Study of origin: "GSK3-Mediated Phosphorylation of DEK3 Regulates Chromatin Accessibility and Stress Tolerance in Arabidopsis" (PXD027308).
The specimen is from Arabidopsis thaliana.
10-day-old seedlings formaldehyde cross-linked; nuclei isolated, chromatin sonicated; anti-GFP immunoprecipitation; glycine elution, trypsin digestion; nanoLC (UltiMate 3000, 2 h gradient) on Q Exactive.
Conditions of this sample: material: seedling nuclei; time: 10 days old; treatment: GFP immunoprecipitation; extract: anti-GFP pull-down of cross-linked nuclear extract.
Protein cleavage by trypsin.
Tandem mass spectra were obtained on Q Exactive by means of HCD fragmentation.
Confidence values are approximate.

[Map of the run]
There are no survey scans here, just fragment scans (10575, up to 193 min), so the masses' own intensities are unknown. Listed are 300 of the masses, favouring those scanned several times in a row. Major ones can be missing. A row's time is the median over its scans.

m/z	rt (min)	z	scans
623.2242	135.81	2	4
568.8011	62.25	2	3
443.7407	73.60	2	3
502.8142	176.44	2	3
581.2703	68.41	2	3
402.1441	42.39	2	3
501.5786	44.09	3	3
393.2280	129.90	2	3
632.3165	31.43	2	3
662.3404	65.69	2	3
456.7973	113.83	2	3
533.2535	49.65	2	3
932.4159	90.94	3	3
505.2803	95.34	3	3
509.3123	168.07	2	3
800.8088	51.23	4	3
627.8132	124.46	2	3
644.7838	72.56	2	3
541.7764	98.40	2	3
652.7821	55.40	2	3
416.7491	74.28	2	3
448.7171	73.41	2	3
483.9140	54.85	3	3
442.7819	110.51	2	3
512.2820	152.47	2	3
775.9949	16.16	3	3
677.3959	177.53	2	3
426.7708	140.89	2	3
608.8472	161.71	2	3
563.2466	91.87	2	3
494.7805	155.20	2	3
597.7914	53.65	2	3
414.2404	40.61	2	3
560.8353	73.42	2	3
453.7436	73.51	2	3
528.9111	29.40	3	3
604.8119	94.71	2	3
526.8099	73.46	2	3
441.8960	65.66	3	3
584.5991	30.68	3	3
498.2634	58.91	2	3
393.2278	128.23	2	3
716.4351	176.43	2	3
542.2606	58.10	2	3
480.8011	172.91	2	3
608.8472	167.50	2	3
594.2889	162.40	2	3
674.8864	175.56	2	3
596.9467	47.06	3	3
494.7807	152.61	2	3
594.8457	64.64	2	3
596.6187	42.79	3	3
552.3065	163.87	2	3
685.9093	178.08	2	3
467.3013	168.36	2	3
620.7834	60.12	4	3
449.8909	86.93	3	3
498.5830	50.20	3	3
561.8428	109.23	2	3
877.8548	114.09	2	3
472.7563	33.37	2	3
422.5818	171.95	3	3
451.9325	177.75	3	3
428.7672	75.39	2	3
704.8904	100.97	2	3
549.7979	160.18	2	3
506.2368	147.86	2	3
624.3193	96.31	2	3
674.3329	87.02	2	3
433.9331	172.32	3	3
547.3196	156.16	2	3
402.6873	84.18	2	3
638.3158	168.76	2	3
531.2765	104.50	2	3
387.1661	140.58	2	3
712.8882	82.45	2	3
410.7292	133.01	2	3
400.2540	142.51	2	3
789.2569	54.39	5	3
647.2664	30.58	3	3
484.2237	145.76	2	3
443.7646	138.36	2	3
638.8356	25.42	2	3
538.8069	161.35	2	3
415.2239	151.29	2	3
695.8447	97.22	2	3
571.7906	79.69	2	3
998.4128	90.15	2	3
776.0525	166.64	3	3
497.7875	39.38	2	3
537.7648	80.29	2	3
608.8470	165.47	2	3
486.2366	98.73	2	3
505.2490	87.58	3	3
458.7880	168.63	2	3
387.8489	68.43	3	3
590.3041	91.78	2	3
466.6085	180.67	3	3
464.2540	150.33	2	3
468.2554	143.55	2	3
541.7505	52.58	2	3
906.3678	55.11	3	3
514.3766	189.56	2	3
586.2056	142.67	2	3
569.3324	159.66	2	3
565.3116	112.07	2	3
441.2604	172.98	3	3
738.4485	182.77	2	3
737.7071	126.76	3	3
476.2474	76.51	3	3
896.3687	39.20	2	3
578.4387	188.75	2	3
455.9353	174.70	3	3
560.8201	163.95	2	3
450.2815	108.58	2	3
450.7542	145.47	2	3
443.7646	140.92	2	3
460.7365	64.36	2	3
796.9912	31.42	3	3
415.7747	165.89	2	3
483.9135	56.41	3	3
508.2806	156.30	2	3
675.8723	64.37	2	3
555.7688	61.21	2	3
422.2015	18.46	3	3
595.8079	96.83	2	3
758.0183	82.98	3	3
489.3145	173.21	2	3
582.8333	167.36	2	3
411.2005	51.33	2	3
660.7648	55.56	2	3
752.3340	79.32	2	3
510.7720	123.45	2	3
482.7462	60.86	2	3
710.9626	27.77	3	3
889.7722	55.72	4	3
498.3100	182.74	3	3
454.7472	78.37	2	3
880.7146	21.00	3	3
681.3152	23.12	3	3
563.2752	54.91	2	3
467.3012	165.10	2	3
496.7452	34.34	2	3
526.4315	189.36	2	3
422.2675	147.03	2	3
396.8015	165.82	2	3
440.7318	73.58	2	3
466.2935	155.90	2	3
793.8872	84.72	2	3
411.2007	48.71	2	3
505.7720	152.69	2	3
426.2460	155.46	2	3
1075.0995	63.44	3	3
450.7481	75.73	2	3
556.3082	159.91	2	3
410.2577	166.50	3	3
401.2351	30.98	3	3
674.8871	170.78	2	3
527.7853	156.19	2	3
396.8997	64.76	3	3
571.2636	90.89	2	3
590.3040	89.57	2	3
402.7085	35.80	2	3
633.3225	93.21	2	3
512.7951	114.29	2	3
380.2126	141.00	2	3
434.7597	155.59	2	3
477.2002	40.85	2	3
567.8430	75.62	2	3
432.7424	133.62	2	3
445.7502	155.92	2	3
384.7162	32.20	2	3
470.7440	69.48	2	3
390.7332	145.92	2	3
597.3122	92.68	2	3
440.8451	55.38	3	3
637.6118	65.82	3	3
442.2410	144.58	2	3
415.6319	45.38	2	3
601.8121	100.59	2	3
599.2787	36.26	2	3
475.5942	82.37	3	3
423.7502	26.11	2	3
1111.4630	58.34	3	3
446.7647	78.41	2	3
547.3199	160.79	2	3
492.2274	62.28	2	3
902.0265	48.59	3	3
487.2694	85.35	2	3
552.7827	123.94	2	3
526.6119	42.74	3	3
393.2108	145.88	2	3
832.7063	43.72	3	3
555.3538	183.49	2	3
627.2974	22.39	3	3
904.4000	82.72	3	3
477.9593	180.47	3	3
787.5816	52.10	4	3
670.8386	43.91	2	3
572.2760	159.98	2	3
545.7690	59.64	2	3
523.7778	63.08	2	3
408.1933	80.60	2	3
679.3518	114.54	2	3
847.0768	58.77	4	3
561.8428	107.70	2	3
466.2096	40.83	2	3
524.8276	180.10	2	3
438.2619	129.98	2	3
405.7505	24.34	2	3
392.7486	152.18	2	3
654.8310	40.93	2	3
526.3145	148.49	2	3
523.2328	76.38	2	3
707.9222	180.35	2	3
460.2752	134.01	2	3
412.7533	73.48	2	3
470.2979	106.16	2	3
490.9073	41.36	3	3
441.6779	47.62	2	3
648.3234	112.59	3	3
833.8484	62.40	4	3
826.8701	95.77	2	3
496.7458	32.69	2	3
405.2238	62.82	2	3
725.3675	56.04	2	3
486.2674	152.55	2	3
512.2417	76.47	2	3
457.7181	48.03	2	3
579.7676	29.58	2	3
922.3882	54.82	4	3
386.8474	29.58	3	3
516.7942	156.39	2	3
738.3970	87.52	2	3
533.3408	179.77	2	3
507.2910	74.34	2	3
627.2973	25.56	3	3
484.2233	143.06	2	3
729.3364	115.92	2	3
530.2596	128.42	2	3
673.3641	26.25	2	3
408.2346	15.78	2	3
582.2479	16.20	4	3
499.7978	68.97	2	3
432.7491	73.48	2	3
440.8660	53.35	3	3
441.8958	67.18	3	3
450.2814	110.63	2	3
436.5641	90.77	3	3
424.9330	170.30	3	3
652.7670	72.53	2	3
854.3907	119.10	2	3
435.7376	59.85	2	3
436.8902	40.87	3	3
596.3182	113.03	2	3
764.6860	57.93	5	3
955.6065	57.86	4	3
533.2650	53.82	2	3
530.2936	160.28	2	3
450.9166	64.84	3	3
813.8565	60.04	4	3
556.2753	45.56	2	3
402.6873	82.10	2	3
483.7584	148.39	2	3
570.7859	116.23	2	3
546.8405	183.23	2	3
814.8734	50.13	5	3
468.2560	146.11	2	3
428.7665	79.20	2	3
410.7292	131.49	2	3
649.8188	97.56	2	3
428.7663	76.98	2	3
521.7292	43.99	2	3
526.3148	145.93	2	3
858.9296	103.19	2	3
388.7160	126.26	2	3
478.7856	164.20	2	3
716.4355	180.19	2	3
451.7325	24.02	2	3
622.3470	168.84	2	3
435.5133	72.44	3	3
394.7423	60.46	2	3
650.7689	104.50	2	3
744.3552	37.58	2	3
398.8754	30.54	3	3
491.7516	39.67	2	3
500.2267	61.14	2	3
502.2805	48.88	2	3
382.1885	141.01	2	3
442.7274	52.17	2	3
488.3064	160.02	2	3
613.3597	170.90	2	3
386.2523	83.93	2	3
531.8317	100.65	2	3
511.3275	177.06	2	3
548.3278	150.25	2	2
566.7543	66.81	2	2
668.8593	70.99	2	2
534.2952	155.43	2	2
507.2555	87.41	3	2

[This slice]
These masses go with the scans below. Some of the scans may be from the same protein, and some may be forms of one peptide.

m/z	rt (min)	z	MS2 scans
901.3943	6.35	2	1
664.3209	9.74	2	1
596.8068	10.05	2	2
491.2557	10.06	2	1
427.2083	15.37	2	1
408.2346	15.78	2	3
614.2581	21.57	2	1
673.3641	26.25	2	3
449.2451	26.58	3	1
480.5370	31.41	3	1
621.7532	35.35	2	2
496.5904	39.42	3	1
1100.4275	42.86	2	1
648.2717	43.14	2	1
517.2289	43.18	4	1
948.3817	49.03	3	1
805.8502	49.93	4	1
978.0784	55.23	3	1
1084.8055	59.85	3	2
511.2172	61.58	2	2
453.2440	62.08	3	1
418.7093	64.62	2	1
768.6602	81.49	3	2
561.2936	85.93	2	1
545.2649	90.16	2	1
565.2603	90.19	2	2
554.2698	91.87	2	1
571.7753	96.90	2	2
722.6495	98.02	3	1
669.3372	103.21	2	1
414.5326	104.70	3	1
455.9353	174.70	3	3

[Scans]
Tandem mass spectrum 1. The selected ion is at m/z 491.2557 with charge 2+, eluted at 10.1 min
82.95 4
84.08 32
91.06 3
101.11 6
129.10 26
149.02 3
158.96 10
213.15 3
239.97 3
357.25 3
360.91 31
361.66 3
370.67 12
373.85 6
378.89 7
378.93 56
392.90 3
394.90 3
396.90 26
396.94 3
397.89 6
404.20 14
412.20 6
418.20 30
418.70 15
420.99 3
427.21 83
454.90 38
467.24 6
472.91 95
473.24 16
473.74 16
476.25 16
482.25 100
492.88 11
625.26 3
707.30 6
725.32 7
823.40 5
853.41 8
Assignments: imm(K-NH3) 84.08 | a1 101.11 | y1-H2O 129.10 | y3 357.25 | b6++ 361.66 | b7++ 418.20 | y7-NH3++ 418.70 | y7++ 427.21 | prec-H2O++ 482.25 | b5 625.26 | y6-H2O 707.30 | y6 725.32 | y7 853.41
Candidate: KKSENPIK and a calcium ion in place of two protons (+37.947 Da), position not fixed by the fragments (0.90)

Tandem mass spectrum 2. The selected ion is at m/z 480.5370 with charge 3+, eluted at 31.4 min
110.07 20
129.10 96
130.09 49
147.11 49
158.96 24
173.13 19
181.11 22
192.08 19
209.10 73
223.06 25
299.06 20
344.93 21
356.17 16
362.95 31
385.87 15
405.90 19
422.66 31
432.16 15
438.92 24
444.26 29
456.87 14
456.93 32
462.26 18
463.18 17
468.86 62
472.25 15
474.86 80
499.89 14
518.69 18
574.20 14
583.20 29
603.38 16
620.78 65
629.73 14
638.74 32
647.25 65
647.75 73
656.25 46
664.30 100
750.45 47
Assignments: no assignments
Candidate: none found

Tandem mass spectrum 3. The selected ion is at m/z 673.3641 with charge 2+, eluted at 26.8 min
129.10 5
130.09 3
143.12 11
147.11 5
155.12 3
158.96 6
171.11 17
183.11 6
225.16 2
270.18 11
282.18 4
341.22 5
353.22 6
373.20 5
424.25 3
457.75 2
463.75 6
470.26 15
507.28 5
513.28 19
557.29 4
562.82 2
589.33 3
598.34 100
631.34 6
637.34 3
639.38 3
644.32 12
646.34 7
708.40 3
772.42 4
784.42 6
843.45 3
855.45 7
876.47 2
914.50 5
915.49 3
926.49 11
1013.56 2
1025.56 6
Assignments: no assignments
Candidate: unknown

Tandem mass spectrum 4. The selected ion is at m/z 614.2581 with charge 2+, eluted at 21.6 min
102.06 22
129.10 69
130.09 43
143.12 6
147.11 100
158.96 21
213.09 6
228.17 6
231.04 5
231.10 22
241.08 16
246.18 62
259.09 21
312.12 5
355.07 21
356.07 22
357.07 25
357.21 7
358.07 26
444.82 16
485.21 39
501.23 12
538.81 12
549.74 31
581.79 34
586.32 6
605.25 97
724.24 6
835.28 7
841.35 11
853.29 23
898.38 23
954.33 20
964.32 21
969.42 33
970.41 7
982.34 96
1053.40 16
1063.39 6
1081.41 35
Assignments: a1 102.06 | y1-H2O 129.10 | y1-NH3 130.09 | y1 147.11 | y2-H2O 228.17 | a2 231.10 | b2-H2O 241.08 | y2 246.18 | b2 259.09 | b3-H2O 312.12 | y3-H2O 357.21 | y11++ 485.21 | y12++ 549.74 | prec-H2O++ 605.25 | b10-H2O 835.28 | b10 853.29 | y10 898.38 | b11-H2O 964.32 | y11 969.42 | b11 982.34 | b12-H2O 1063.39 | b12 1081.41
Candidate: EEAGGSGGGEEVK plus a sodium ion in place of a proton (+21.982 Da), site not determined (0.90)

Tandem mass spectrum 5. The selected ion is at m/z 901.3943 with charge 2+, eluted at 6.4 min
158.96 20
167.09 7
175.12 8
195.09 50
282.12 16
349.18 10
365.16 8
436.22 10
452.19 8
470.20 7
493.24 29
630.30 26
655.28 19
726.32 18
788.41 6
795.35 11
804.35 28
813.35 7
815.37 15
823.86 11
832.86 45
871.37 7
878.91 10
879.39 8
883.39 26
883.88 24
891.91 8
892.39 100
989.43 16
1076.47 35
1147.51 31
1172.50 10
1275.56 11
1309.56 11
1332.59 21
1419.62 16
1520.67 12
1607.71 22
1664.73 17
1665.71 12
Assignments: a2 167.09 | y1 175.12 | b2 195.09 | b3 282.12 | y3 349.18 | b4-H2O 365.16 | y4 436.22 | b5-H2O 452.19 | b5 470.20 | y5 493.24 | y6 630.30 | b7 655.28 | b8 726.32 | y17++ 804.35 | b9 813.35 | y8 815.37 | y18-H2O++ 823.86 | y18++ 832.86 | prec-H2O++ 892.39 | y10 989.43 | y11 1076.47 | y12 1147.51 | y13 1275.56 | b14 1309.56 | y14 1332.59 | y15 1419.62 | y16 1520.67 | y17 1607.71 | y18 1664.73
Candidate: HGSTSGQASSSGQHGSSSR (0.99)

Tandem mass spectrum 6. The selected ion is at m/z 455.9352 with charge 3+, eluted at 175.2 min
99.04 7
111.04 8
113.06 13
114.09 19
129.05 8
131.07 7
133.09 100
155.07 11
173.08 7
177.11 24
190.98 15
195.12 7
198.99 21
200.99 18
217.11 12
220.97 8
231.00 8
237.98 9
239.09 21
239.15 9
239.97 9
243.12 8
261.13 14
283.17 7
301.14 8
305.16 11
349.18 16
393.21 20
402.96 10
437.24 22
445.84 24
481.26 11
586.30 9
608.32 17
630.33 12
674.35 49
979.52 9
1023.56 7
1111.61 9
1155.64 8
Assignments: no assignments
Candidate: no peptide assigned

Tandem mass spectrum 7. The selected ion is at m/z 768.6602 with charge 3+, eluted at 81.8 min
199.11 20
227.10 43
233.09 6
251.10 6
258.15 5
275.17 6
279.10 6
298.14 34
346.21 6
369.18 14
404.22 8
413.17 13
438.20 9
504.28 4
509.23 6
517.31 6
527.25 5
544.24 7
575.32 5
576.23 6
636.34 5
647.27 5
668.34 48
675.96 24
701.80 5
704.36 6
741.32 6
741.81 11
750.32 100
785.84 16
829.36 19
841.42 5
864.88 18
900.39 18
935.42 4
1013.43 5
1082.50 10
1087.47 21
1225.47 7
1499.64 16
Assignments: int PE-CO 199.11 | int PE 227.10 | a2 251.10 | y2-NH3 258.15 | y2 275.17 | b2 279.10 | int PEA 298.14 | y3 346.21 | int PEAA 369.18 | int PGSGN 413.17 | y5 504.28 | int PEAASA 527.25 | y10++ 544.24 | y6 575.32 | b5 576.23 | b6 647.27 | y21+++ 675.96 | y14++ 701.80 | y7 704.36 | y15-H2O++ 741.32 | y15-NH3++ 741.81 | y15++ 750.32 | y16++ 785.84 | y17++ 829.36 | y8 841.42 | y18++ 864.88 | y19++ 900.39 | y21++ 1013.43 | y10 1087.47 | y15 1499.64
Candidate: YDPEAASAPGSGNPC[+45.9877]HEASAAQK (0.90)

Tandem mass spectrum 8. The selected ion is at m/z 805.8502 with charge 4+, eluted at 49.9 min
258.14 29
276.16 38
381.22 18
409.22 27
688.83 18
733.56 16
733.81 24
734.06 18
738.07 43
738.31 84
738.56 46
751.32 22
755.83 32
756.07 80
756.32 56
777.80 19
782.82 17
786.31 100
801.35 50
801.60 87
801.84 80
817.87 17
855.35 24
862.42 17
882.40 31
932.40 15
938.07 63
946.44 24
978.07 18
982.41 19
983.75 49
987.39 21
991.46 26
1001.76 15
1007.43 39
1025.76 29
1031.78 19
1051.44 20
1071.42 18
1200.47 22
Assignments: y2-H2O 258.14 | y2 276.16 | a4 381.22 | b4 409.22 | y11++ 688.83 | y24++++ 738.07 | y24++++ isotope 738.31 | y24++++ 2nd isotope 738.56 | prec-H2O++++ 801.35 | prec-NH3++++ 801.60 | prec-NH3++++ isotope 801.84 | y13++ 817.87 | b8 855.35 | y7 862.42 | y14++ 882.40 | y23+++ 938.07 | y15++ 946.44 | b25+++ 982.41 | y24+++ 983.75 | b17++ 987.39 | y8 991.46 | y25+++ 1007.43 | b18++ 1051.44 | b10 1071.42 | b11 1200.47
Candidate: SLAHSDDESEEEKEEEEKQEEEKAEEK (0.99)

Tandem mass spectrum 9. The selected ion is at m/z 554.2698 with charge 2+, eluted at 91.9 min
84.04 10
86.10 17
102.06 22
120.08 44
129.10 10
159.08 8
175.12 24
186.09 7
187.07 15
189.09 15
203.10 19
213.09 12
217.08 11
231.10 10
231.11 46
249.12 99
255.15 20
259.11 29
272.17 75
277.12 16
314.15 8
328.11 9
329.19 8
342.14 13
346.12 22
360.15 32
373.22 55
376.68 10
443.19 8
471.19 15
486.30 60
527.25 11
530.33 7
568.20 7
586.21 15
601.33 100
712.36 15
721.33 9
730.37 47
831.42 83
Assignments: imm(E-H2O) 84.04 | imm(L/I) 86.10 | a1 102.06 | imm(F) 120.08 | y1 175.12 | int TE-CO 203.10 | int TE-H2O 213.09 | int TE 231.10 | a2 249.12 | y2-NH3 255.15 | b2-H2O 259.11 | y2 272.17 | b2 277.12 | int TED-H2O 328.11 | int TED 346.12 | b3-H2O 360.15 | y3 373.22 | y4 486.30 | y5 601.33 | y6-H2O 712.36 | y6 730.37 | y7 831.42
Candidate: EFTEDLTPR (0.99)

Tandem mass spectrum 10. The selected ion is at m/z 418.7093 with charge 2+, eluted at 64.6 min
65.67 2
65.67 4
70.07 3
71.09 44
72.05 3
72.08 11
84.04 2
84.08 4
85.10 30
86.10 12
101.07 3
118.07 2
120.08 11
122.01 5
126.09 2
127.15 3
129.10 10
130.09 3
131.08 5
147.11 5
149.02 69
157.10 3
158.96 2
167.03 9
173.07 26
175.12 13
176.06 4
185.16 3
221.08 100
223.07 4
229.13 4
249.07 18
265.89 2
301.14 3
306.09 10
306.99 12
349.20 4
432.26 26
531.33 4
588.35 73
Assignments: imm(V) 72.08 | a1 122.01 | int VG-CO 129.10 | int VG 157.10 | y1 175.12 | a2 221.08 | y2-NH3 229.13 | b2 249.07 | b3 306.09 | y4 432.26 | y5 531.33 | y6 588.35
Candidate: C[+45.9877]VGVSVAR (0.90)

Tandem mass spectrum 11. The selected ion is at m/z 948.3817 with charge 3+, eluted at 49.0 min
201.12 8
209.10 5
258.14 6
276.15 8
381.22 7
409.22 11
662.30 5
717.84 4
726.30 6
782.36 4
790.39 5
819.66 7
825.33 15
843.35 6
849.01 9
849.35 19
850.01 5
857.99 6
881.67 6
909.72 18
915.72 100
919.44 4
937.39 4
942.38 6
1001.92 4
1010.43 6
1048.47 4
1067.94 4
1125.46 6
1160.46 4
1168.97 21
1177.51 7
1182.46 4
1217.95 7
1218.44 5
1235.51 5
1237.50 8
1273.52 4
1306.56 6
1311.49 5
Compared with scan 8, the neutral mass is about 377.25 Da lighter. The peaks in common include scan 8's b4 and y2. Moved by the same mass, divided by the ion's charge: that scan's y24+++ to 857.99 (y20+++ here), y25+++ to 881.67 (y21+++ here).
Assignments: b2 201.12 | int AH 209.10 | y2-H2O 258.14 | y2 276.15 | a4 381.22 | b4 409.22 | y5 662.30 | y11++ 717.84 | b7 726.30 | y12++ 782.36 | y6 790.39 | b15-H3PO4++ 849.35 | y20+++ 857.99 | y21+++ 881.67 | prec-H3PO4+++ 915.72 | y7 919.44 | prec-H2O+++ 942.38 | y16-H3PO4++ 1010.43 | y8 1048.47 | y17-H3PO4++ 1067.94 | y18-H3PO4++ 1125.46 | y19-H3PO4++ 1168.97 | y9 1177.51 | b11-H3PO4 1182.46 | y19++ 1217.95 | b21-H3PO4++ 1235.51 | y20-H3PO4++ 1237.50 | y10 1306.56 | b12-H3PO4 1311.49
Candidate: SLAHSDDES(+79.97)EEEKEEEEKQEEEK (0.85); something unlisted (0.15)

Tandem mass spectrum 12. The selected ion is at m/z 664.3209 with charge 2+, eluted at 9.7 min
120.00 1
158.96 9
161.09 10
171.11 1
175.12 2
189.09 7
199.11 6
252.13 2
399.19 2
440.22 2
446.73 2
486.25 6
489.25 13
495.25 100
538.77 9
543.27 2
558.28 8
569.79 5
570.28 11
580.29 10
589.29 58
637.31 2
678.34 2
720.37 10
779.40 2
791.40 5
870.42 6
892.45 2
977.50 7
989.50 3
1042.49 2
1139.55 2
Assignments: a2 161.09 | y1 175.12 | b2 189.09 | b5-H2O 440.22 | y10++ 570.28 | y7 870.42 | y10 1139.55
Candidate: TSPTAGSSSSK(+162.05)R (0.35); something unlisted (0.65)

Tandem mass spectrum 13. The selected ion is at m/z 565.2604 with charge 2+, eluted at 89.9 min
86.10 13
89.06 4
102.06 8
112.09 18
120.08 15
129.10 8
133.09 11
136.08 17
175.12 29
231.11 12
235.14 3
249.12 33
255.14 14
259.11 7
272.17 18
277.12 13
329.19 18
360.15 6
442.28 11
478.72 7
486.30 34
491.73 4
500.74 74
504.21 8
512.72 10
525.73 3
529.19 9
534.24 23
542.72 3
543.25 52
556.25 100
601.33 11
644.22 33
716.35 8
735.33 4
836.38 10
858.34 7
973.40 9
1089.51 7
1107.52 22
Compared with scan 9, the neutral mass is about 21.98 Da heavier. Shared peaks include that scan's y1, y2, y4 and y5.
Assignments: imm(L/I) 86.10 | imm(E) 102.06 | imm(R-NH3) 112.09 | imm(F) 120.08 | y1 175.12 | int FT-H2O 231.11 | y4-NH3++ 235.14 | int FT 249.12 | y2-NH3 255.14 | y2 272.17 | y4 486.30 | b4 529.19 | prec-H2O++ 556.25 | y5 601.33 | b5 644.22 | b7 858.34
Candidate: EFTEDLTPR with a sodium ion in place of a proton (+21.982 Da); the site is not settled (0.90)

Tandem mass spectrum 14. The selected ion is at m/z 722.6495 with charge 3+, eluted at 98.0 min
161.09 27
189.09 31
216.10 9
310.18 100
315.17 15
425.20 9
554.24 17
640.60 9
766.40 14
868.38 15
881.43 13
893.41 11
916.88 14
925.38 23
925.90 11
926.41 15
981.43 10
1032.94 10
Assignments: a2 161.09 | b2 189.09 | int SQ 216.10 | y2 310.18 | y3 425.20 | y4 554.24 | y6 766.40 | y14++ 868.38 | y7 881.43 | y15-NH3++ 916.88 | y17++ 1032.94
Candidate: TSQNSELNNM(+15.99)QDLVEDYK with a sodium ion in place of a proton (+21.982 Da); the site is not settled (0.90)

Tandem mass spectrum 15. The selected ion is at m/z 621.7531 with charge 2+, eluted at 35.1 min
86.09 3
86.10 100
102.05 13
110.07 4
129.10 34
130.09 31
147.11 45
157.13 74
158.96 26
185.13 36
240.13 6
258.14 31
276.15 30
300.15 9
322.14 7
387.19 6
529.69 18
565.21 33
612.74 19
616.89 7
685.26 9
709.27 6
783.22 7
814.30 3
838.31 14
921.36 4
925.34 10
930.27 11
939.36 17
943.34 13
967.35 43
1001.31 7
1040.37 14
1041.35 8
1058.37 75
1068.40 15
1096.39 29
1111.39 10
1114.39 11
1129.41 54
Assignments: imm(L/I) 86.10 | imm(E) 102.05 | y1-H2O 129.10 | y1-NH3 130.09 | y1 147.11 | a2 157.13 | b2 185.13 | y2-H2O 258.14 | y2 276.15 | b3 300.15 | y3-H2O 387.19 | y8++ 529.69 | y9++ 565.21 | prec-H2O++ 612.74 | y5 685.26 | b6 709.27 | y6 814.30 | b7 838.31 | y7-H2O 925.34 | a8 939.36 | y7 943.34 | b8 967.35 | y8-H2O 1040.37 | y8-NH3 1041.35 | y8 1058.37 | a9 1068.40 | b9 1096.39 | y9-H2O 1111.39 | y9 1129.41
Candidate: LADEEEEEEK with a sodium ion in place of a proton (+21.982 Da) (unlocalised) (0.90)

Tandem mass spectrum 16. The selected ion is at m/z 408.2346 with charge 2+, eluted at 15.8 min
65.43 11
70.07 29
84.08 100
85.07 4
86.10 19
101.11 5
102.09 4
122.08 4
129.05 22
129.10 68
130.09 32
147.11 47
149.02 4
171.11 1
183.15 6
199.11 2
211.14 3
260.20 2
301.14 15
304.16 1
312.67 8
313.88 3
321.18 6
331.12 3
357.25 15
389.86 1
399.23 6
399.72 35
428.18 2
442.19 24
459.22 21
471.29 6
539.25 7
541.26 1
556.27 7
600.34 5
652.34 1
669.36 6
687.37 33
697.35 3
Against scan 1, this peptide measures about 166.04 Da lighter. Recurring here: scan 1's y3. Shifted by that mass: that scan's b5 to 459.22 (b4 here), y7 to 687.37 (y6 here).
Assignments: imm(P) 70.07 | imm(K-NH3) 84.08 | imm(L/I) 86.10 | a1 101.11 | y1-H2O 129.10 | y1-NH3 130.09 | y1 147.11 | int PI-CO 183.15 | b2-NH3 199.11 | int PI 211.14 | y2 260.20 | y3 357.25 | prec-H2O++ 399.23 | prec-NH3++ 399.72 | int SENP 428.18 | b4-NH3 442.19 | b4 459.22 | y4 471.29 | b5-NH3 539.25 | b5 556.27 | y5 600.34 | b6-NH3 652.34 | b6 669.36 | y6 687.37
Candidate: KSENPIK (0.99)

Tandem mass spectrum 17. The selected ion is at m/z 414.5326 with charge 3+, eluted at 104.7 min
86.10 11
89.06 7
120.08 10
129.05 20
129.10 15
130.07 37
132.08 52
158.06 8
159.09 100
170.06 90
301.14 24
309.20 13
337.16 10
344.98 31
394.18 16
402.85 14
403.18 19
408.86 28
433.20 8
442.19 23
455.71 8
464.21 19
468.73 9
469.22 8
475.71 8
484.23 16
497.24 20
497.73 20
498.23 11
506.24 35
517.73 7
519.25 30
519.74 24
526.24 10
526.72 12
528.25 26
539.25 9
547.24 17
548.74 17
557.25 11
Assignments: no assignments
Candidate: unassigned

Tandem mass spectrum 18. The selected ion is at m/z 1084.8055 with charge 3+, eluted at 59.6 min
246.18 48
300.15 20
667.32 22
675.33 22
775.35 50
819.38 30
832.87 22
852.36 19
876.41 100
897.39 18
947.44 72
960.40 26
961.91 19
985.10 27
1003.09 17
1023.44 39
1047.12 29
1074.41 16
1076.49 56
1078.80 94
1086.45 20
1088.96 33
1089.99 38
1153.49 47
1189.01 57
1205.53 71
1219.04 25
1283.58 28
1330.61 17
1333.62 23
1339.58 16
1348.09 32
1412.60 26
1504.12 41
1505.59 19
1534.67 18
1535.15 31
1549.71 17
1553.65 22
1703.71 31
Assignments: y2 246.18 | b3 300.15 | y14++ 667.32 | y7 675.33 | y16++ 775.35 | y9 819.38 | y17++ 832.87 | b14++ 852.36 | y10 876.41 | y18++ 897.39 | y11 947.44 | b16++ 960.40 | y19++ 961.91 | y27+++ 985.10 | y28+++ 1023.44 | y29+++ 1047.12 | b9 1074.41 | y12 1076.49 | prec-H2O+++ 1078.80 | b18++ 1088.96 | b19++ 1153.49 | b20++ 1189.01 | y13 1205.53 | y23++ 1219.04 | y24++ 1283.58 | b11 1330.61 | y14 1333.62 | y25-NH3++ 1339.58 | y25++ 1348.09 | y26++ 1412.60 | b28++ 1504.12 | y16 1549.71 | b29++ 1553.65 | b14 1703.71
Candidate: LADEEEEEEKKEEDSEKEEAGGSGGGEEVK (0.99)

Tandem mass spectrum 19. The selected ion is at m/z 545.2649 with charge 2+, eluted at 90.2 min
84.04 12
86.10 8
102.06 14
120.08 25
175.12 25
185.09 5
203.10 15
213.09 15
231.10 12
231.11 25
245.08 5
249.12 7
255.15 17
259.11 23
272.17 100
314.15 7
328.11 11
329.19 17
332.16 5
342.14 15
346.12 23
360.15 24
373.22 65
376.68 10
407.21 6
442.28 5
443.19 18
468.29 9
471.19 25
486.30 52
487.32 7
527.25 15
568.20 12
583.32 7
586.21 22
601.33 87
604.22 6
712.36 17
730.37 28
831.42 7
Assignments: a1 84.04 | imm(L/I) 86.10 | imm(E) 102.06 | imm(F) 120.08 | y1 175.12 | int TE-CO 203.10 | int TE-H2O 213.09 | int TE 231.10 | a2 231.11 | int ED 245.08 | int FT 249.12 | y2-NH3 255.15 | b2 259.11 | y2 272.17 | int TED-H2O 328.11 | a3 332.16 | b3-H2O 342.14 | int TED 346.12 | b3 360.15 | y3 373.22 | y7-H2O++ 407.21 | y4-H2O 468.29 | b4-H2O 471.19 | y4 486.30 | y5-H2O 583.32 | b5-H2O 586.21 | y5 601.33 | b5 604.22 | y6-H2O 712.36 | y6 730.37 | y7 831.42
Candidate: E(-18.01)FTEDLTPR (0.50); EFT(-18.01)EDLTPR (0.35); something unlisted (0.15)
These differ only in where the modification sits.

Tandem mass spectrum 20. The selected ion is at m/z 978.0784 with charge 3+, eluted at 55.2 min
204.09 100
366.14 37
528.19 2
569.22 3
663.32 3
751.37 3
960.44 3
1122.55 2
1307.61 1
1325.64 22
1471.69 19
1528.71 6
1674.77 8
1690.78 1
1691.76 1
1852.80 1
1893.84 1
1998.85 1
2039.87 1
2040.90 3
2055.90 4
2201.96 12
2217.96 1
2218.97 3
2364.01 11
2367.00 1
Assignments: no assignments
Candidate: no reliable match

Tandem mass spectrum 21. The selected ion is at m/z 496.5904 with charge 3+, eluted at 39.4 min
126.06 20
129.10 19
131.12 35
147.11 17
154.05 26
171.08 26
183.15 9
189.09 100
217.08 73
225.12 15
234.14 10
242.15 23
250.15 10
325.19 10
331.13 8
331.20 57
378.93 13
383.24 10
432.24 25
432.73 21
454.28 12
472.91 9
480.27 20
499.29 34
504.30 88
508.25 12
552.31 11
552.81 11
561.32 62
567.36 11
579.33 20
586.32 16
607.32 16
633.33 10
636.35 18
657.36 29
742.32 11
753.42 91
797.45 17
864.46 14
Assignments: y1-H2O 129.10 | y1 147.11 | a2 189.09 | b2 217.08 | y2 234.14 | y5++ 250.15 | int NPI 325.19 | b3 331.13 | y3 331.20 | y5 499.29 | y10++ 579.33 | y6 586.32 | y11++ 636.35 | y7 657.36
Candidate: SENPIK(+162.05)ASPAPSK (0.85); something unlisted (0.15)

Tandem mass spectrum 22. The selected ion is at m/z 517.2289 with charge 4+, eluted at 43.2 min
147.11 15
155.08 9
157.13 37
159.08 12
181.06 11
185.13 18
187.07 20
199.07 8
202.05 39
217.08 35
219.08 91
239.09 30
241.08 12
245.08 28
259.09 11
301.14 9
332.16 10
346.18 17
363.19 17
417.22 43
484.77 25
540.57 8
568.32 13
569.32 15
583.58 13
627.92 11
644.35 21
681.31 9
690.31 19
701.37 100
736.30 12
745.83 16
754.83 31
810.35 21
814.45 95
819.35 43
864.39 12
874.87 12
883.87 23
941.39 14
Against scan 18, the neutral mass is about 1186.51 Da lighter. Moved by the same mass, divided by the ion's charge: that scan's y14 to 147.11 (y1 here), y24++ to 690.31 (y11++ here), y25++ to 754.83 (y12++ here), y26++ to 819.35 (y13++ here), y28+++ to 627.92 (y15+++ here).
Assignments: y1 147.11 | a2 157.13 | b2 185.13 | y3 363.19 | y15+++ 627.92 | y11-H2O++ 681.31 | y11++ 690.31 | y6 736.30 | y12-H2O++ 745.83 | y12++ 754.83 | y13-H2O++ 810.35 | y13++ 819.35 | y7 864.39 | y14-H2O++ 874.87 | y14++ 883.87 | y15++ 941.39
Candidate: LADEEEEEEKKEEDSEK (0.99)

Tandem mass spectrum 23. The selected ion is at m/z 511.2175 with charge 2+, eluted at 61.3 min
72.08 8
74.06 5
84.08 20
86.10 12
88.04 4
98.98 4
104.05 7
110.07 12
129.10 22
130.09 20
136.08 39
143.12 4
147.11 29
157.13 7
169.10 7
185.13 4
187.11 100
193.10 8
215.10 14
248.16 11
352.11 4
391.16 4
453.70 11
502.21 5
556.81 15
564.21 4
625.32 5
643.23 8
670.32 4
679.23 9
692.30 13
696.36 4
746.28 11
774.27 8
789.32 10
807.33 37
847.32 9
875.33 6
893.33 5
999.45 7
Assignments: imm(V) 72.08 | imm(T) 74.06 | imm(K-NH3) 84.08 | a1 88.04 | imm(M) 104.05 | y1-H2O 129.10 | y1-NH3 130.09 | imm(Y) 136.08 | y1 147.11 | a2 187.11 | b2 215.10 | y2 248.16 | b3 352.11 | y8++ 453.70 | prec-H2O++ 502.21 | b6 643.23 | y6 670.32 | a7 746.28 | b7 774.27 | y7-H2O 789.32 | y7 807.33 | a8 847.32 | b8 875.33
Candidate: DVDGAYMTK plus a sodium ion in place of a proton (+21.982 Da), site not determined (0.90)

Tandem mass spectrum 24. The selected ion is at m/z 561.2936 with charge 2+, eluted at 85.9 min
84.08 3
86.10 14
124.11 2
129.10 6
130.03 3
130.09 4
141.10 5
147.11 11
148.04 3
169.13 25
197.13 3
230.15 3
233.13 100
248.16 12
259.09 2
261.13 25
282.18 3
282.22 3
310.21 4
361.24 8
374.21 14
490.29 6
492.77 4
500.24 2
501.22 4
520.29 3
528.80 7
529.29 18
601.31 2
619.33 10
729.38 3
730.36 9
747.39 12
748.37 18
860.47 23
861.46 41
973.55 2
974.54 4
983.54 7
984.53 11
Assignments: imm(K-NH3) 84.08 | imm(L/I) 86.10 | y1-H2O 129.10 | y1-NH3 130.09 | y1 147.11 | b2-CH4SO 197.13 | y2-H2O 230.15 | a2 233.13 | y2 248.16 | int Q(+0.98)E 259.09 | b2 261.13 | b3-CH4SO 310.21 | y3 361.24 | b3 374.21 | y4 490.29 | int IQ(+0.98)EE 501.22 | prec-CH4SO++ 529.29 | y5-H2O 601.31 | y5 619.33 | y6-H2O 730.36 | y6 748.37 | y7 861.46 | y8 974.54
Candidate: M(+15.99)IIQ(+0.98)EELTK (0.65); M(+15.99)IIQEELTK via the M+1 peak (0.30)
The extra dalton could be deamidation or an isotope peak.

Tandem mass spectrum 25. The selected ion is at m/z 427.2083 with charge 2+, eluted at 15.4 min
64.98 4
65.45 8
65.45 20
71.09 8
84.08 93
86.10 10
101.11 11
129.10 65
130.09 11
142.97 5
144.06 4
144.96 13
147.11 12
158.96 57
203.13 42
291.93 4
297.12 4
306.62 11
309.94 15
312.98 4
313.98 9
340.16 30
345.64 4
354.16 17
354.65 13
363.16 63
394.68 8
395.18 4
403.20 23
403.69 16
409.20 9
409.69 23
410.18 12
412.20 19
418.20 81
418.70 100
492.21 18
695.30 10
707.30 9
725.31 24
Assignments: no assignments
Candidate: none found

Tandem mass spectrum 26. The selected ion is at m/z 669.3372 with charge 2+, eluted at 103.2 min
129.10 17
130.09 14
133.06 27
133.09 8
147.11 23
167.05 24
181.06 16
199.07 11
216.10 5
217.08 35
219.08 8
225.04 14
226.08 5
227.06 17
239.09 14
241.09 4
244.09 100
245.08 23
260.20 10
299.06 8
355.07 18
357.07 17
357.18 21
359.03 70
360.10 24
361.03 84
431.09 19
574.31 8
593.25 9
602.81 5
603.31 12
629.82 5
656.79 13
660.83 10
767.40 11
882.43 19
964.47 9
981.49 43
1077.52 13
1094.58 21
Assignments: y1-H2O 129.10 | y1-NH3 130.09 | y1 147.11 | a2 216.10 | b2-H2O 226.08 | b2-NH3 227.06 | b2 244.09 | b3 357.18 | b5 593.25 | y11-H2O++ 602.81 | y11-NH3++ 603.31 | prec-NH3++ 660.83 | y8 882.43 | y9-NH3 964.47 | y9 981.49 | b10 1077.52 | y10 1094.58
Candidate: DQIVDLTVGNNK plus a sodium ion in place of a proton (+21.982 Da), site not determined (0.90)

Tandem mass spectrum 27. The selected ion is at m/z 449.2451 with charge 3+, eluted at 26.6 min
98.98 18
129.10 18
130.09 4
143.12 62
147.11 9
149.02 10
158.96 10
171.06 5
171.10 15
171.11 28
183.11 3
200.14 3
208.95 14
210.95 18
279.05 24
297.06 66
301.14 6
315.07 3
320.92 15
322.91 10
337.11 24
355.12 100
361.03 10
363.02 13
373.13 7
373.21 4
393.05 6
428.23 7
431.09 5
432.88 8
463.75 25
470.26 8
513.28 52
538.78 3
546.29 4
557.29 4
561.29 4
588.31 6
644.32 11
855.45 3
Assignments: y1-H2O 129.10 | y1-NH3 130.09 | a2 143.12 | y1 147.11 | b2 171.11 | y3 373.21 | y4 470.26 | y9++ 538.78 | y5 557.29 | y10++ 588.31 | y6 644.32
Candidate: AVVAAK(+162.05)SSPPEK (0.40); something unlisted (0.60)

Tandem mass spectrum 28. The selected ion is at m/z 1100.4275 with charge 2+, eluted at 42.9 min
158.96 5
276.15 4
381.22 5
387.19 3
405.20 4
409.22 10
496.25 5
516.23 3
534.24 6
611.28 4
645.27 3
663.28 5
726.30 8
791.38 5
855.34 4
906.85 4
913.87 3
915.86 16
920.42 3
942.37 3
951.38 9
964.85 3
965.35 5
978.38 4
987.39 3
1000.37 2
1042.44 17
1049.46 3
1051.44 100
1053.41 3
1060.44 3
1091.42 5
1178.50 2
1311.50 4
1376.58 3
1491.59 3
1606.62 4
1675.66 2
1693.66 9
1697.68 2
Against scan 11, this peptide measures about 643.28 Da lighter. Recurring here: that scan's b4, b7 and y2. Moved by the same mass: that scan's y8 to 405.20 (y3 here), y9 to 534.24 (y4 here), y10 to 663.28 (y5 here).
Assignments: y2 276.15 | a4 381.22 | y3-H2O 387.19 | y3 405.20 | b4 409.22 | b5 496.25 | y4-H2O 516.23 | y4 534.24 | b6 611.28 | y5-H2O 645.27 | y5 663.28 | b7 726.30 | y6 791.38 | b8 855.34 | b16-H3PO4++ 913.87 | y15-H3PO4++ 915.86 | y7 920.42 | y16-H3PO4++ 951.38 | y15++ 964.85 | y15++ isotope 965.35 | b17-H3PO4++ 978.38 | y16++ 1000.37 | y8 1049.46 | prec-H3PO4++ 1051.44 | b10-H3PO4 1053.41 | prec-H2O++ 1091.42 | y9 1178.50 | b12-H3PO4 1311.50 | y11-H3PO4 1376.58 | y12-H3PO4 1491.59 | y13-H3PO4 1606.62 | y14-H3PO4 1693.66 | b15-H3PO4 1697.68
Candidate: SLAHSDDES(+79.97)EEEKEEEEK (0.98)

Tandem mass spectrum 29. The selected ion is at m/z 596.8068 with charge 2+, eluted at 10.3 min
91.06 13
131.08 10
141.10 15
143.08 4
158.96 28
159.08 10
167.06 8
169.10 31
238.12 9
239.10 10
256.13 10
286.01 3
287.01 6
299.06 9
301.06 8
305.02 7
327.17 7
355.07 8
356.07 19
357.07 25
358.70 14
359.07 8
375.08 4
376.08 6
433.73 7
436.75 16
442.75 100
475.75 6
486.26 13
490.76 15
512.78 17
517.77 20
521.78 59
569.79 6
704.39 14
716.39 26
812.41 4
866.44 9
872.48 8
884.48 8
Assignments: a2 131.08 | b2 159.08 | b3-H2O 238.12 | b3 256.13 | b4 327.17 | y9++ 517.77 | y7 866.44
Candidate: ASPAPSK(+162.05)SASK (0.25); ASPAPSKSASK(+162.05) (0.10); something unlisted (0.65)
These differ only in where the modification sits.

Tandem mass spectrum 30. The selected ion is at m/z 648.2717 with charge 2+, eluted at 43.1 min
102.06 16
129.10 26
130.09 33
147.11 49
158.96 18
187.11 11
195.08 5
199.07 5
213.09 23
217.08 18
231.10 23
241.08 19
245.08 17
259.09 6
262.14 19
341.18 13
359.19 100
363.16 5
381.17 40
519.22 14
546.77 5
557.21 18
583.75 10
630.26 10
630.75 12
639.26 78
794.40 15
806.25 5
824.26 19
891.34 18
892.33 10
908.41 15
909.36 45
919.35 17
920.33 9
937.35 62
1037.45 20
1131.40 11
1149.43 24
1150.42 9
Assignments: a1 102.06 | y1-H2O 129.10 | y1-NH3 130.09 | y1 147.11 | int PD 213.09 | a2 231.10 | b2-H2O 241.08 | b2 259.09 | y2 262.14 | y3-H2O 341.18 | y3 359.19 | y9++ 519.22 | y10++ 583.75 | prec-H2O++ 639.26 | b7-H2O 806.25 | b7 824.26 | a8 909.36 | b8-H2O 919.35 | b8-NH3 920.33 | b8 937.35 | y9 1037.45 | b10 1149.43
Candidate: EEENENGIPDK with a sodium ion in place of a proton (+21.982 Da) (unlocalised) (0.90)

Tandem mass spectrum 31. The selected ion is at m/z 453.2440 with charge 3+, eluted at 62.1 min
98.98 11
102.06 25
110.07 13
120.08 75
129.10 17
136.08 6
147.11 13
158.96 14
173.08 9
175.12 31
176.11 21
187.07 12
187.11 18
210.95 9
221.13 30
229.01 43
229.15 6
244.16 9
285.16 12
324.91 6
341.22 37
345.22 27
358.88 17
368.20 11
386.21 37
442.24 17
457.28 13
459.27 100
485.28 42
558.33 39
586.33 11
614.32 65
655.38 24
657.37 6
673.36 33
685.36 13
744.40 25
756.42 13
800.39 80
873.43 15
Assignments: imm(E) 102.06 | y1 175.12 | int AD 187.07 | b2 285.16 | y3 345.22 | b3-H2O 368.20 | b3 386.21 | y4-NH3 442.24 | a4 457.28 | y4 459.27 | b4 485.28 | y5 558.33 | a5 586.33 | b5 614.32 | a6 657.37 | y6 673.36 | b6 685.36 | y7 744.40 | b7 800.39 | y8 873.43
Candidate: RQTVEADVNGLR (0.99)

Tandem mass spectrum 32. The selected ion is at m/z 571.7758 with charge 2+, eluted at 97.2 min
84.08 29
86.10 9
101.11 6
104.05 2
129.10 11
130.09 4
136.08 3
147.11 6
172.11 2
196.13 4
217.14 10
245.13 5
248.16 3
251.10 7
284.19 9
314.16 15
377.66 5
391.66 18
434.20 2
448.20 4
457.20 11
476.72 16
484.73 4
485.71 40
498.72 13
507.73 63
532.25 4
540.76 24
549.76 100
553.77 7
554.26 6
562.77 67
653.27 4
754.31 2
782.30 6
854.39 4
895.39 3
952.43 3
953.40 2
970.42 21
Assignments: imm(K-NH3) 84.08 | imm(L/I) 86.10 | imm(K) 101.11 | imm(M) 104.05 | y1-H2O 129.10 | y1-NH3 130.09 | y1 147.11 | a2 217.14 | b2 245.13 | y2 248.16 | prec-H2O++ 562.77 | b5 653.27 | a6 754.31 | b6 782.30 | b7 895.39
Candidate: MIIQEELTK and a calcium ion in place of two protons (+37.947 Da), position not fixed by the fragments (0.65); something unlisted (0.35)

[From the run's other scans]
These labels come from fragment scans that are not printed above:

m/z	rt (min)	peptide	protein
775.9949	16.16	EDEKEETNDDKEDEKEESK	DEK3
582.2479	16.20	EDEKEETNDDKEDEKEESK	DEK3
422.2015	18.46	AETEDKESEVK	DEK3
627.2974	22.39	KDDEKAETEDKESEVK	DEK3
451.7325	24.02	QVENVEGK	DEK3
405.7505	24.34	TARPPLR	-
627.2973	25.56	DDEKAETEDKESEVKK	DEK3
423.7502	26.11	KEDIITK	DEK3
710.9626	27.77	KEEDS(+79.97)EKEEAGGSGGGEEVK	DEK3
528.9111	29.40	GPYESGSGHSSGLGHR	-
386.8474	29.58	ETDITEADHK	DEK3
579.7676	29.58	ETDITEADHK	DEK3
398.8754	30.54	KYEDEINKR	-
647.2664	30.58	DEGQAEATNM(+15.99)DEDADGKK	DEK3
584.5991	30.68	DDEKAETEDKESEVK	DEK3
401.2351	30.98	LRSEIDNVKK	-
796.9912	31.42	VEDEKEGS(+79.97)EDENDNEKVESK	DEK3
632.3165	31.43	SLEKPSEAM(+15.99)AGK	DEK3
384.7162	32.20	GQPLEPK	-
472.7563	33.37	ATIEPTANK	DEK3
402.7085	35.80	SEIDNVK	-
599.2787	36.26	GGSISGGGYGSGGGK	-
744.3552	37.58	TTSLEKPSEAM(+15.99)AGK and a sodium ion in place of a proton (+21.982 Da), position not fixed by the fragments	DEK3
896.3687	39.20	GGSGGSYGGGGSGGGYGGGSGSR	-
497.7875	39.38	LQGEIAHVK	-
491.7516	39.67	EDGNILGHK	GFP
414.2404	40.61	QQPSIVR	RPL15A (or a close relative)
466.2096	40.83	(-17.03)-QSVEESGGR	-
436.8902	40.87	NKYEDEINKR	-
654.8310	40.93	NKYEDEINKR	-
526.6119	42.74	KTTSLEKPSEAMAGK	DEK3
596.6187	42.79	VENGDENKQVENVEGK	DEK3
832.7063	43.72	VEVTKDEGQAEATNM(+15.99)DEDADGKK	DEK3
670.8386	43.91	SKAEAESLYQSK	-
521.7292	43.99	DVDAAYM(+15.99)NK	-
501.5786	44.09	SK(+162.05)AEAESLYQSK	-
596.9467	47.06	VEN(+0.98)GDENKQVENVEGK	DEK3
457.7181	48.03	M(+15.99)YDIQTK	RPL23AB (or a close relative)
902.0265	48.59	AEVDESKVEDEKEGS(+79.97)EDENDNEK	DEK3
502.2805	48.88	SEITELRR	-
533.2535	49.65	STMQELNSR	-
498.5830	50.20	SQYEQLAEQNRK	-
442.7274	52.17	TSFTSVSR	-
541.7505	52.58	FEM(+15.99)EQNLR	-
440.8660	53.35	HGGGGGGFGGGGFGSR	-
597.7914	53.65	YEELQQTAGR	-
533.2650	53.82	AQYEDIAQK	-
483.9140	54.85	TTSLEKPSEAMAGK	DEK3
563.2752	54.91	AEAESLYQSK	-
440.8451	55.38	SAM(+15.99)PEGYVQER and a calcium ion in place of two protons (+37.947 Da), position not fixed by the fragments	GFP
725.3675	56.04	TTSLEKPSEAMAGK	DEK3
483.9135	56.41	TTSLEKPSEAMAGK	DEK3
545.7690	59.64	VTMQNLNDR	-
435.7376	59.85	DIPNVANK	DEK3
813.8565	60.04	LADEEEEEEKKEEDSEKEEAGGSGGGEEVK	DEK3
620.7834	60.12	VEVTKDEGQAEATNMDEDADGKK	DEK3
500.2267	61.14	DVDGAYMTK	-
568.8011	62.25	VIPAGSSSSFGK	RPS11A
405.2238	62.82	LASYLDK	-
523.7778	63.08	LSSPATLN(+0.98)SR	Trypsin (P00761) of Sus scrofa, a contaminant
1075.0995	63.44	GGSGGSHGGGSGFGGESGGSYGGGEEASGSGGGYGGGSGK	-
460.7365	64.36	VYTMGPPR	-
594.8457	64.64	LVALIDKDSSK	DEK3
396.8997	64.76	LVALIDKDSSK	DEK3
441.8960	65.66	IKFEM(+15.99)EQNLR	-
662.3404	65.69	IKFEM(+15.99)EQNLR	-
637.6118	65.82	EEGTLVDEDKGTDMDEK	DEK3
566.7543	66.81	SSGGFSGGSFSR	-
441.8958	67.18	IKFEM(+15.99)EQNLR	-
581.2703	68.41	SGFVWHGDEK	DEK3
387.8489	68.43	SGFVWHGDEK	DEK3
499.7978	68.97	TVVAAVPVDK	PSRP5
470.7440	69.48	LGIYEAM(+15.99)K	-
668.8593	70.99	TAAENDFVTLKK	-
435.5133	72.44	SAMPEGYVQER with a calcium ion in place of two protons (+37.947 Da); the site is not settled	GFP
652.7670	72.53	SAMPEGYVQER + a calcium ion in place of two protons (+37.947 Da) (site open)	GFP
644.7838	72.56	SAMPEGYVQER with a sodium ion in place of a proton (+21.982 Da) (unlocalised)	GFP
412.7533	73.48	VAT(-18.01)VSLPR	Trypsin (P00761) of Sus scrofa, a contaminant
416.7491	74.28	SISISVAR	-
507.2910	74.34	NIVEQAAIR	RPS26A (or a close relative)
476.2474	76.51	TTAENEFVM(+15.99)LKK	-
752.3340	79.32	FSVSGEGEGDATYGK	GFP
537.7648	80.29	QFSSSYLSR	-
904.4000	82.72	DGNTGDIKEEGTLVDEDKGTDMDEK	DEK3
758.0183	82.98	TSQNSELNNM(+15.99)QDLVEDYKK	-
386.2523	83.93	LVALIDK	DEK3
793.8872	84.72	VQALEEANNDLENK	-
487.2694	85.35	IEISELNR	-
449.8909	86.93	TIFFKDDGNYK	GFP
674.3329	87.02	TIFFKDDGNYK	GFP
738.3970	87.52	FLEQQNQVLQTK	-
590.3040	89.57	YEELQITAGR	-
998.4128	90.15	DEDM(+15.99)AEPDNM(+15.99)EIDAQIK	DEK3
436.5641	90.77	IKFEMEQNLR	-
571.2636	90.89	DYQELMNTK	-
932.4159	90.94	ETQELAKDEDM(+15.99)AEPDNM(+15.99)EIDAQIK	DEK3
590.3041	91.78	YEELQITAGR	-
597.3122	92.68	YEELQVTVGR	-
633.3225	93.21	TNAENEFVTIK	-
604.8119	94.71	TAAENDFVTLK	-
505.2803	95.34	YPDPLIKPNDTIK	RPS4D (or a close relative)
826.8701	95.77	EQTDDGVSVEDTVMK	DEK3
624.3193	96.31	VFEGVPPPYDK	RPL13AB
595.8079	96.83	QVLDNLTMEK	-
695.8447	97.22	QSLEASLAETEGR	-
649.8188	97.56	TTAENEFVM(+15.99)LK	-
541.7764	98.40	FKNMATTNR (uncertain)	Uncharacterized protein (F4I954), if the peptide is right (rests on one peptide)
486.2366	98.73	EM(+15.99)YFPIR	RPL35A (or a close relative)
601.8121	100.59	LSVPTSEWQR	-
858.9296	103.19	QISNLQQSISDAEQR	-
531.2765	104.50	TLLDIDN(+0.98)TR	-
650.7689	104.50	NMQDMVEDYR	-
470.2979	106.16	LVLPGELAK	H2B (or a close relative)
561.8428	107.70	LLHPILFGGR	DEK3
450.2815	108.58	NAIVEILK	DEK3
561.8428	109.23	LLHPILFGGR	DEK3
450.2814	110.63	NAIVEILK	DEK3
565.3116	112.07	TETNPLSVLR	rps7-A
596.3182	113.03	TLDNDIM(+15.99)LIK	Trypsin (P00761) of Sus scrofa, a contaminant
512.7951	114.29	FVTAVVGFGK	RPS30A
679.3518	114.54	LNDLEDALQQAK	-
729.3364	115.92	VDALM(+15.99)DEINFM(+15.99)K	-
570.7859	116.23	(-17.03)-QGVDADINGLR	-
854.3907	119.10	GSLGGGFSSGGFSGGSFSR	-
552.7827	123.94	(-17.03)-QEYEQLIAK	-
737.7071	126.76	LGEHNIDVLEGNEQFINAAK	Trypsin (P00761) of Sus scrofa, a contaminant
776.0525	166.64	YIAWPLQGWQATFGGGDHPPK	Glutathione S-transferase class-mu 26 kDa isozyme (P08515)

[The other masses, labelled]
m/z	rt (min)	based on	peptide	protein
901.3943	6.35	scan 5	HGSTSGQASSSGQHGSSSR	-
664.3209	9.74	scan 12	TSPTAGSSSSK(+162.05)R (only a guess)	DEK3, if the peptide is right
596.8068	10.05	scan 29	ASPAPSK(+162.05)SASK (only a guess)	DEK3, if the peptide is right
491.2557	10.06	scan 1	KKSENPIK plus a calcium ion in place of two protons (+37.947 Da), site not determined	DEK3
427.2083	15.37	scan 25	not assigned	-
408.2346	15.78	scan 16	KSENPIK	DEK3 (or a close relative)
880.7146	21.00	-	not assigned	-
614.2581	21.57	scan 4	EEAGGSGGGEEVK, carrying a sodium ion in place of a proton (+21.982 Da) at an undetermined site	DEK3
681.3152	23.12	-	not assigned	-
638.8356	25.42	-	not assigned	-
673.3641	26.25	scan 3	not assigned	-
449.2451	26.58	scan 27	AVVAAK(+162.05)SSPPEK (only a guess)	DEK3, if the peptide is right
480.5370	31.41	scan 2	not assigned	-
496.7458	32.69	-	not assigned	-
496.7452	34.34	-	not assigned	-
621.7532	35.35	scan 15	LADEEEEEEK plus a sodium ion in place of a proton (+21.982 Da), site not determined	DEK3
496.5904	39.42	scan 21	SENPIK(+162.05)ASPAPSK	DEK3
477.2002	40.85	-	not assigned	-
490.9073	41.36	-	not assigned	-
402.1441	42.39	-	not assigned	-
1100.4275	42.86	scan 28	SLAHSDDES(+79.97)EEEKEEEEK	DEK3
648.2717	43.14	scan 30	EEENENGIPDK and a sodium ion in place of a proton (+21.982 Da), position not fixed by the fragments	DEK3 (or a close relative)
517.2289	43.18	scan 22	LADEEEEEEKKEEDSEK	DEK3
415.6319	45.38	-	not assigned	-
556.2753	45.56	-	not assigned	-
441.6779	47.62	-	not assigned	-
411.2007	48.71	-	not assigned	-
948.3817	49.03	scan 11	SLAHSDDES(+79.97)EEEKEEEEKQEEEK	DEK3
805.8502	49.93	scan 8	SLAHSDDESEEEKEEEEKQEEEKAEEK	DEK3
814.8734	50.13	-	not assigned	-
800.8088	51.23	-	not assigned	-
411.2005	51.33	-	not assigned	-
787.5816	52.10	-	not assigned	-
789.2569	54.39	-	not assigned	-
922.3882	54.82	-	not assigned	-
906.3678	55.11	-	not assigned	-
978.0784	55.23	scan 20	not assigned	-
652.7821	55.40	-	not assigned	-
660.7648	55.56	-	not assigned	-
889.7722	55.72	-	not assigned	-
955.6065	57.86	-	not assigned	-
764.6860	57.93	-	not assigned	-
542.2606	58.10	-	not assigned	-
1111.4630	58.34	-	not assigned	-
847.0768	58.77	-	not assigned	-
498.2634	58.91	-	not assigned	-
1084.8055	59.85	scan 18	LADEEEEEEKKEEDSEKEEAGGSGGGEEVK	DEK3
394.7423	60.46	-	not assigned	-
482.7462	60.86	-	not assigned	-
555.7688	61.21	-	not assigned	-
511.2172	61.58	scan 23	DVDGAYMTK, carrying a sodium ion in place of a proton (+21.982 Da) at an undetermined site	-
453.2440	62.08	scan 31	RQTVEADVNGLR	-
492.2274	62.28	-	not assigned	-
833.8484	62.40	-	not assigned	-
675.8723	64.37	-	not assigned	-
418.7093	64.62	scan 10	C[+45.9877]VGVSVAR	CRC
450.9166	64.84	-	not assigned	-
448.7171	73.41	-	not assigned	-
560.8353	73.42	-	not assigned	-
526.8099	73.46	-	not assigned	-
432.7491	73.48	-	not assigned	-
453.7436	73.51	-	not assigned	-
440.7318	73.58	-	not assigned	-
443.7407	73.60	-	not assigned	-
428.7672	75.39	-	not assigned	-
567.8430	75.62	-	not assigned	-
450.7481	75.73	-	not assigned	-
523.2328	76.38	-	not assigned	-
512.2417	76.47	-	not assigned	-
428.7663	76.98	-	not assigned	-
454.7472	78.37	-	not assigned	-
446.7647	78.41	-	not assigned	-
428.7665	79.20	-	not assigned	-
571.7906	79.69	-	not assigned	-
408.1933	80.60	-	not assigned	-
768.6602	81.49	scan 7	YDPEAASAPGSGNPC[+45.9877]HEASAAQK	-
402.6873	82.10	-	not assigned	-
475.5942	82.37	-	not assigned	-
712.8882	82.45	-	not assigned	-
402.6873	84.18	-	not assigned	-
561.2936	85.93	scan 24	M(+15.99)IIQ(+0.98)EELTK (uncertain)	DEK3
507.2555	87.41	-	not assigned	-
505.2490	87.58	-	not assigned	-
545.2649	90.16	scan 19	E(-18.01)FTEDLTPR (site uncertain)	DEK3
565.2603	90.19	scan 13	EFTEDLTPR plus a sodium ion in place of a proton (+21.982 Da), site not determined	DEK3
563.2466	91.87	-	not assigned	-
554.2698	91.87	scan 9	EFTEDLTPR	DEK3
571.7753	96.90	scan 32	MIIQEELTK plus a calcium ion in place of two protons (+37.947 Da), site not determined (uncertain)	DEK3, if the peptide is right
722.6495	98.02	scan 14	TSQNSELNNM(+15.99)QDLVEDYK and a sodium ion in place of a proton (+21.982 Da), position not fixed by the fragments	-
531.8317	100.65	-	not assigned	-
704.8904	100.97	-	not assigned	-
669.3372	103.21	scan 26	DQIVDLTVGNNK with a sodium ion in place of a proton (+21.982 Da); the site is not settled	-
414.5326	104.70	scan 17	not assigned	-
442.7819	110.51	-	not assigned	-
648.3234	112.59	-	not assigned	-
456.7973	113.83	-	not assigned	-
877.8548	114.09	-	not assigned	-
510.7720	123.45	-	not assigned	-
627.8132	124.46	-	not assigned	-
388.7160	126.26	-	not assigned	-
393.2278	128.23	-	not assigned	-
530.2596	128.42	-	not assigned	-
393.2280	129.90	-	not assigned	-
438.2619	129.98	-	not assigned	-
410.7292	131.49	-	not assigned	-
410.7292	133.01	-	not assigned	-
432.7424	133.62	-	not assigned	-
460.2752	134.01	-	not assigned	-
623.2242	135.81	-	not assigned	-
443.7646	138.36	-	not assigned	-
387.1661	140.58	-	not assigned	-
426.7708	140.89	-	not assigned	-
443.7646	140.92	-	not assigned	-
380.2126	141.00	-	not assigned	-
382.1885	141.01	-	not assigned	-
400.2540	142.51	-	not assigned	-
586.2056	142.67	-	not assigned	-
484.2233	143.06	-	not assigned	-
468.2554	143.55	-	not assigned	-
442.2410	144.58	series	likely an ethoxylated polymer, one of a series 44.026 Da apart in neutral mass	-
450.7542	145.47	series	likely an ethoxylated polymer, one of a series 44.026 Da apart in neutral mass	-
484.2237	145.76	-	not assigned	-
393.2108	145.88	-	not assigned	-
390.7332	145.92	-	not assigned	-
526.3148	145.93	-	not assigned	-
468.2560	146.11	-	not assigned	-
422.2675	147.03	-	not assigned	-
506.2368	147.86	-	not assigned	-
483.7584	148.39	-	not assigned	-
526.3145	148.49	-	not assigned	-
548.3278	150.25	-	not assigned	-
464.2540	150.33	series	likely an ethoxylated polymer, one of a series 44.026 Da apart in neutral mass	-
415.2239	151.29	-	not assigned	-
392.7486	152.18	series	likely an ethoxylated polymer, one of a series 44.026 Da apart in neutral mass	-
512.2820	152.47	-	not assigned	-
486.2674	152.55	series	likely an ethoxylated polymer, one of a series 44.026 Da apart in neutral mass	-
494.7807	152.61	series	likely an ethoxylated polymer, one of a series 44.026 Da apart in neutral mass	-
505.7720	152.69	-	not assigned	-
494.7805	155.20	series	likely an ethoxylated polymer, one of a series 44.026 Da apart in neutral mass	-
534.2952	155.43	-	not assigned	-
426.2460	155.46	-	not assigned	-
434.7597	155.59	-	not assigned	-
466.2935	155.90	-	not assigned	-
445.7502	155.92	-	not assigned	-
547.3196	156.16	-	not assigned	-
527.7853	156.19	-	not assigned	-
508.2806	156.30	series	likely an ethoxylated polymer, one of a series 44.026 Da apart in neutral mass	-
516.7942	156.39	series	likely an ethoxylated polymer, one of a series 44.026 Da apart in neutral mass	-
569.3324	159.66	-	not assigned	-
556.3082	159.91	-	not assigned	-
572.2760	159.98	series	likely an ethoxylated polymer, one of a series 44.026 Da apart in neutral mass	-
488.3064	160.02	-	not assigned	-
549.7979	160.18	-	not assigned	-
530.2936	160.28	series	likely an ethoxylated polymer, one of a series 44.026 Da apart in neutral mass	-
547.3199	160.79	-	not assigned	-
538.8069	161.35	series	likely an ethoxylated polymer, one of a series 44.026 Da apart in neutral mass	-
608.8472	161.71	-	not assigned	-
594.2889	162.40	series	likely an ethoxylated polymer, one of a series 44.026 Da apart in neutral mass	-
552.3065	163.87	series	likely an ethoxylated polymer, one of a series 44.026 Da apart in neutral mass	-
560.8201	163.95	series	likely an ethoxylated polymer, one of a series 44.026 Da apart in neutral mass	-
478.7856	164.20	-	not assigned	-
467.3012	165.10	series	likely an ethoxylated polymer, one of a series 44.026 Da apart in neutral mass	-
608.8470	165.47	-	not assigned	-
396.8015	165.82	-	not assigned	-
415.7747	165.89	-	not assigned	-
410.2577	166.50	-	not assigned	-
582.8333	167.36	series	likely an ethoxylated polymer, one of a series 44.026 Da apart in neutral mass	-
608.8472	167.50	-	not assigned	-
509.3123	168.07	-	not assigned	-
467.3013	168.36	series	likely an ethoxylated polymer, one of a series 44.026 Da apart in neutral mass	-
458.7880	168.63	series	likely an ethoxylated polymer, one of a series 44.026 Da apart in neutral mass	-
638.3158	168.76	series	likely an ethoxylated polymer, one of a series 44.026 Da apart in neutral mass	-
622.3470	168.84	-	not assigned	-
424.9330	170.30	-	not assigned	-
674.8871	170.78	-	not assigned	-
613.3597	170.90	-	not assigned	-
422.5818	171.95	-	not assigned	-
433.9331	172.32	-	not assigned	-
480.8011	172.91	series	likely an ethoxylated polymer, one of a series 44.026 Da apart in neutral mass	-
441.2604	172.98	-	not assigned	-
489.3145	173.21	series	likely an ethoxylated polymer, one of a series 44.026 Da apart in neutral mass	-
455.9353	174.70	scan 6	not assigned	-
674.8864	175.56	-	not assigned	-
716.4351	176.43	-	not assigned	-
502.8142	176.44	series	likely an ethoxylated polymer, one of a series 44.026 Da apart in neutral mass	-
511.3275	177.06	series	likely an ethoxylated polymer, one of a series 44.026 Da apart in neutral mass	-
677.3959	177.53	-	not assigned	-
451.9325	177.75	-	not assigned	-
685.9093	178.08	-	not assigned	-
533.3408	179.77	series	likely an ethoxylated polymer, one of a series 44.026 Da apart in neutral mass	-
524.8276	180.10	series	likely an ethoxylated polymer, one of a series 44.026 Da apart in neutral mass	-
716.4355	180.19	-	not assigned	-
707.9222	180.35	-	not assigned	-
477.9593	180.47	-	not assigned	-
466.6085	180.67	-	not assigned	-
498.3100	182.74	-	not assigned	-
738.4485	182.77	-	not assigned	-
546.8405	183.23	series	likely an ethoxylated polymer, one of a series 44.026 Da apart in neutral mass	-
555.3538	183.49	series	likely an ethoxylated polymer, one of a series 44.026 Da apart in neutral mass	-
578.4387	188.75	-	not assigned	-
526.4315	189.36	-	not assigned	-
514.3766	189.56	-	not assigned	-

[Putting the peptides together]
- Scans 1, 4, 8, 9, 11, 13, 15, 16, 18, 19, 21, 22, 24, 28 and 30: 13 peptides of DEK domain-containing chromatin-associated protein 3 (DEK3, Q9SUA1). These scans cover residues 515-541, 546-556, 645-659, 710-718 and 724-762 of its 763 residues. 2 of the peptides could also come from a close relative. Scans 12, 27, 29 and 32 may belong here too.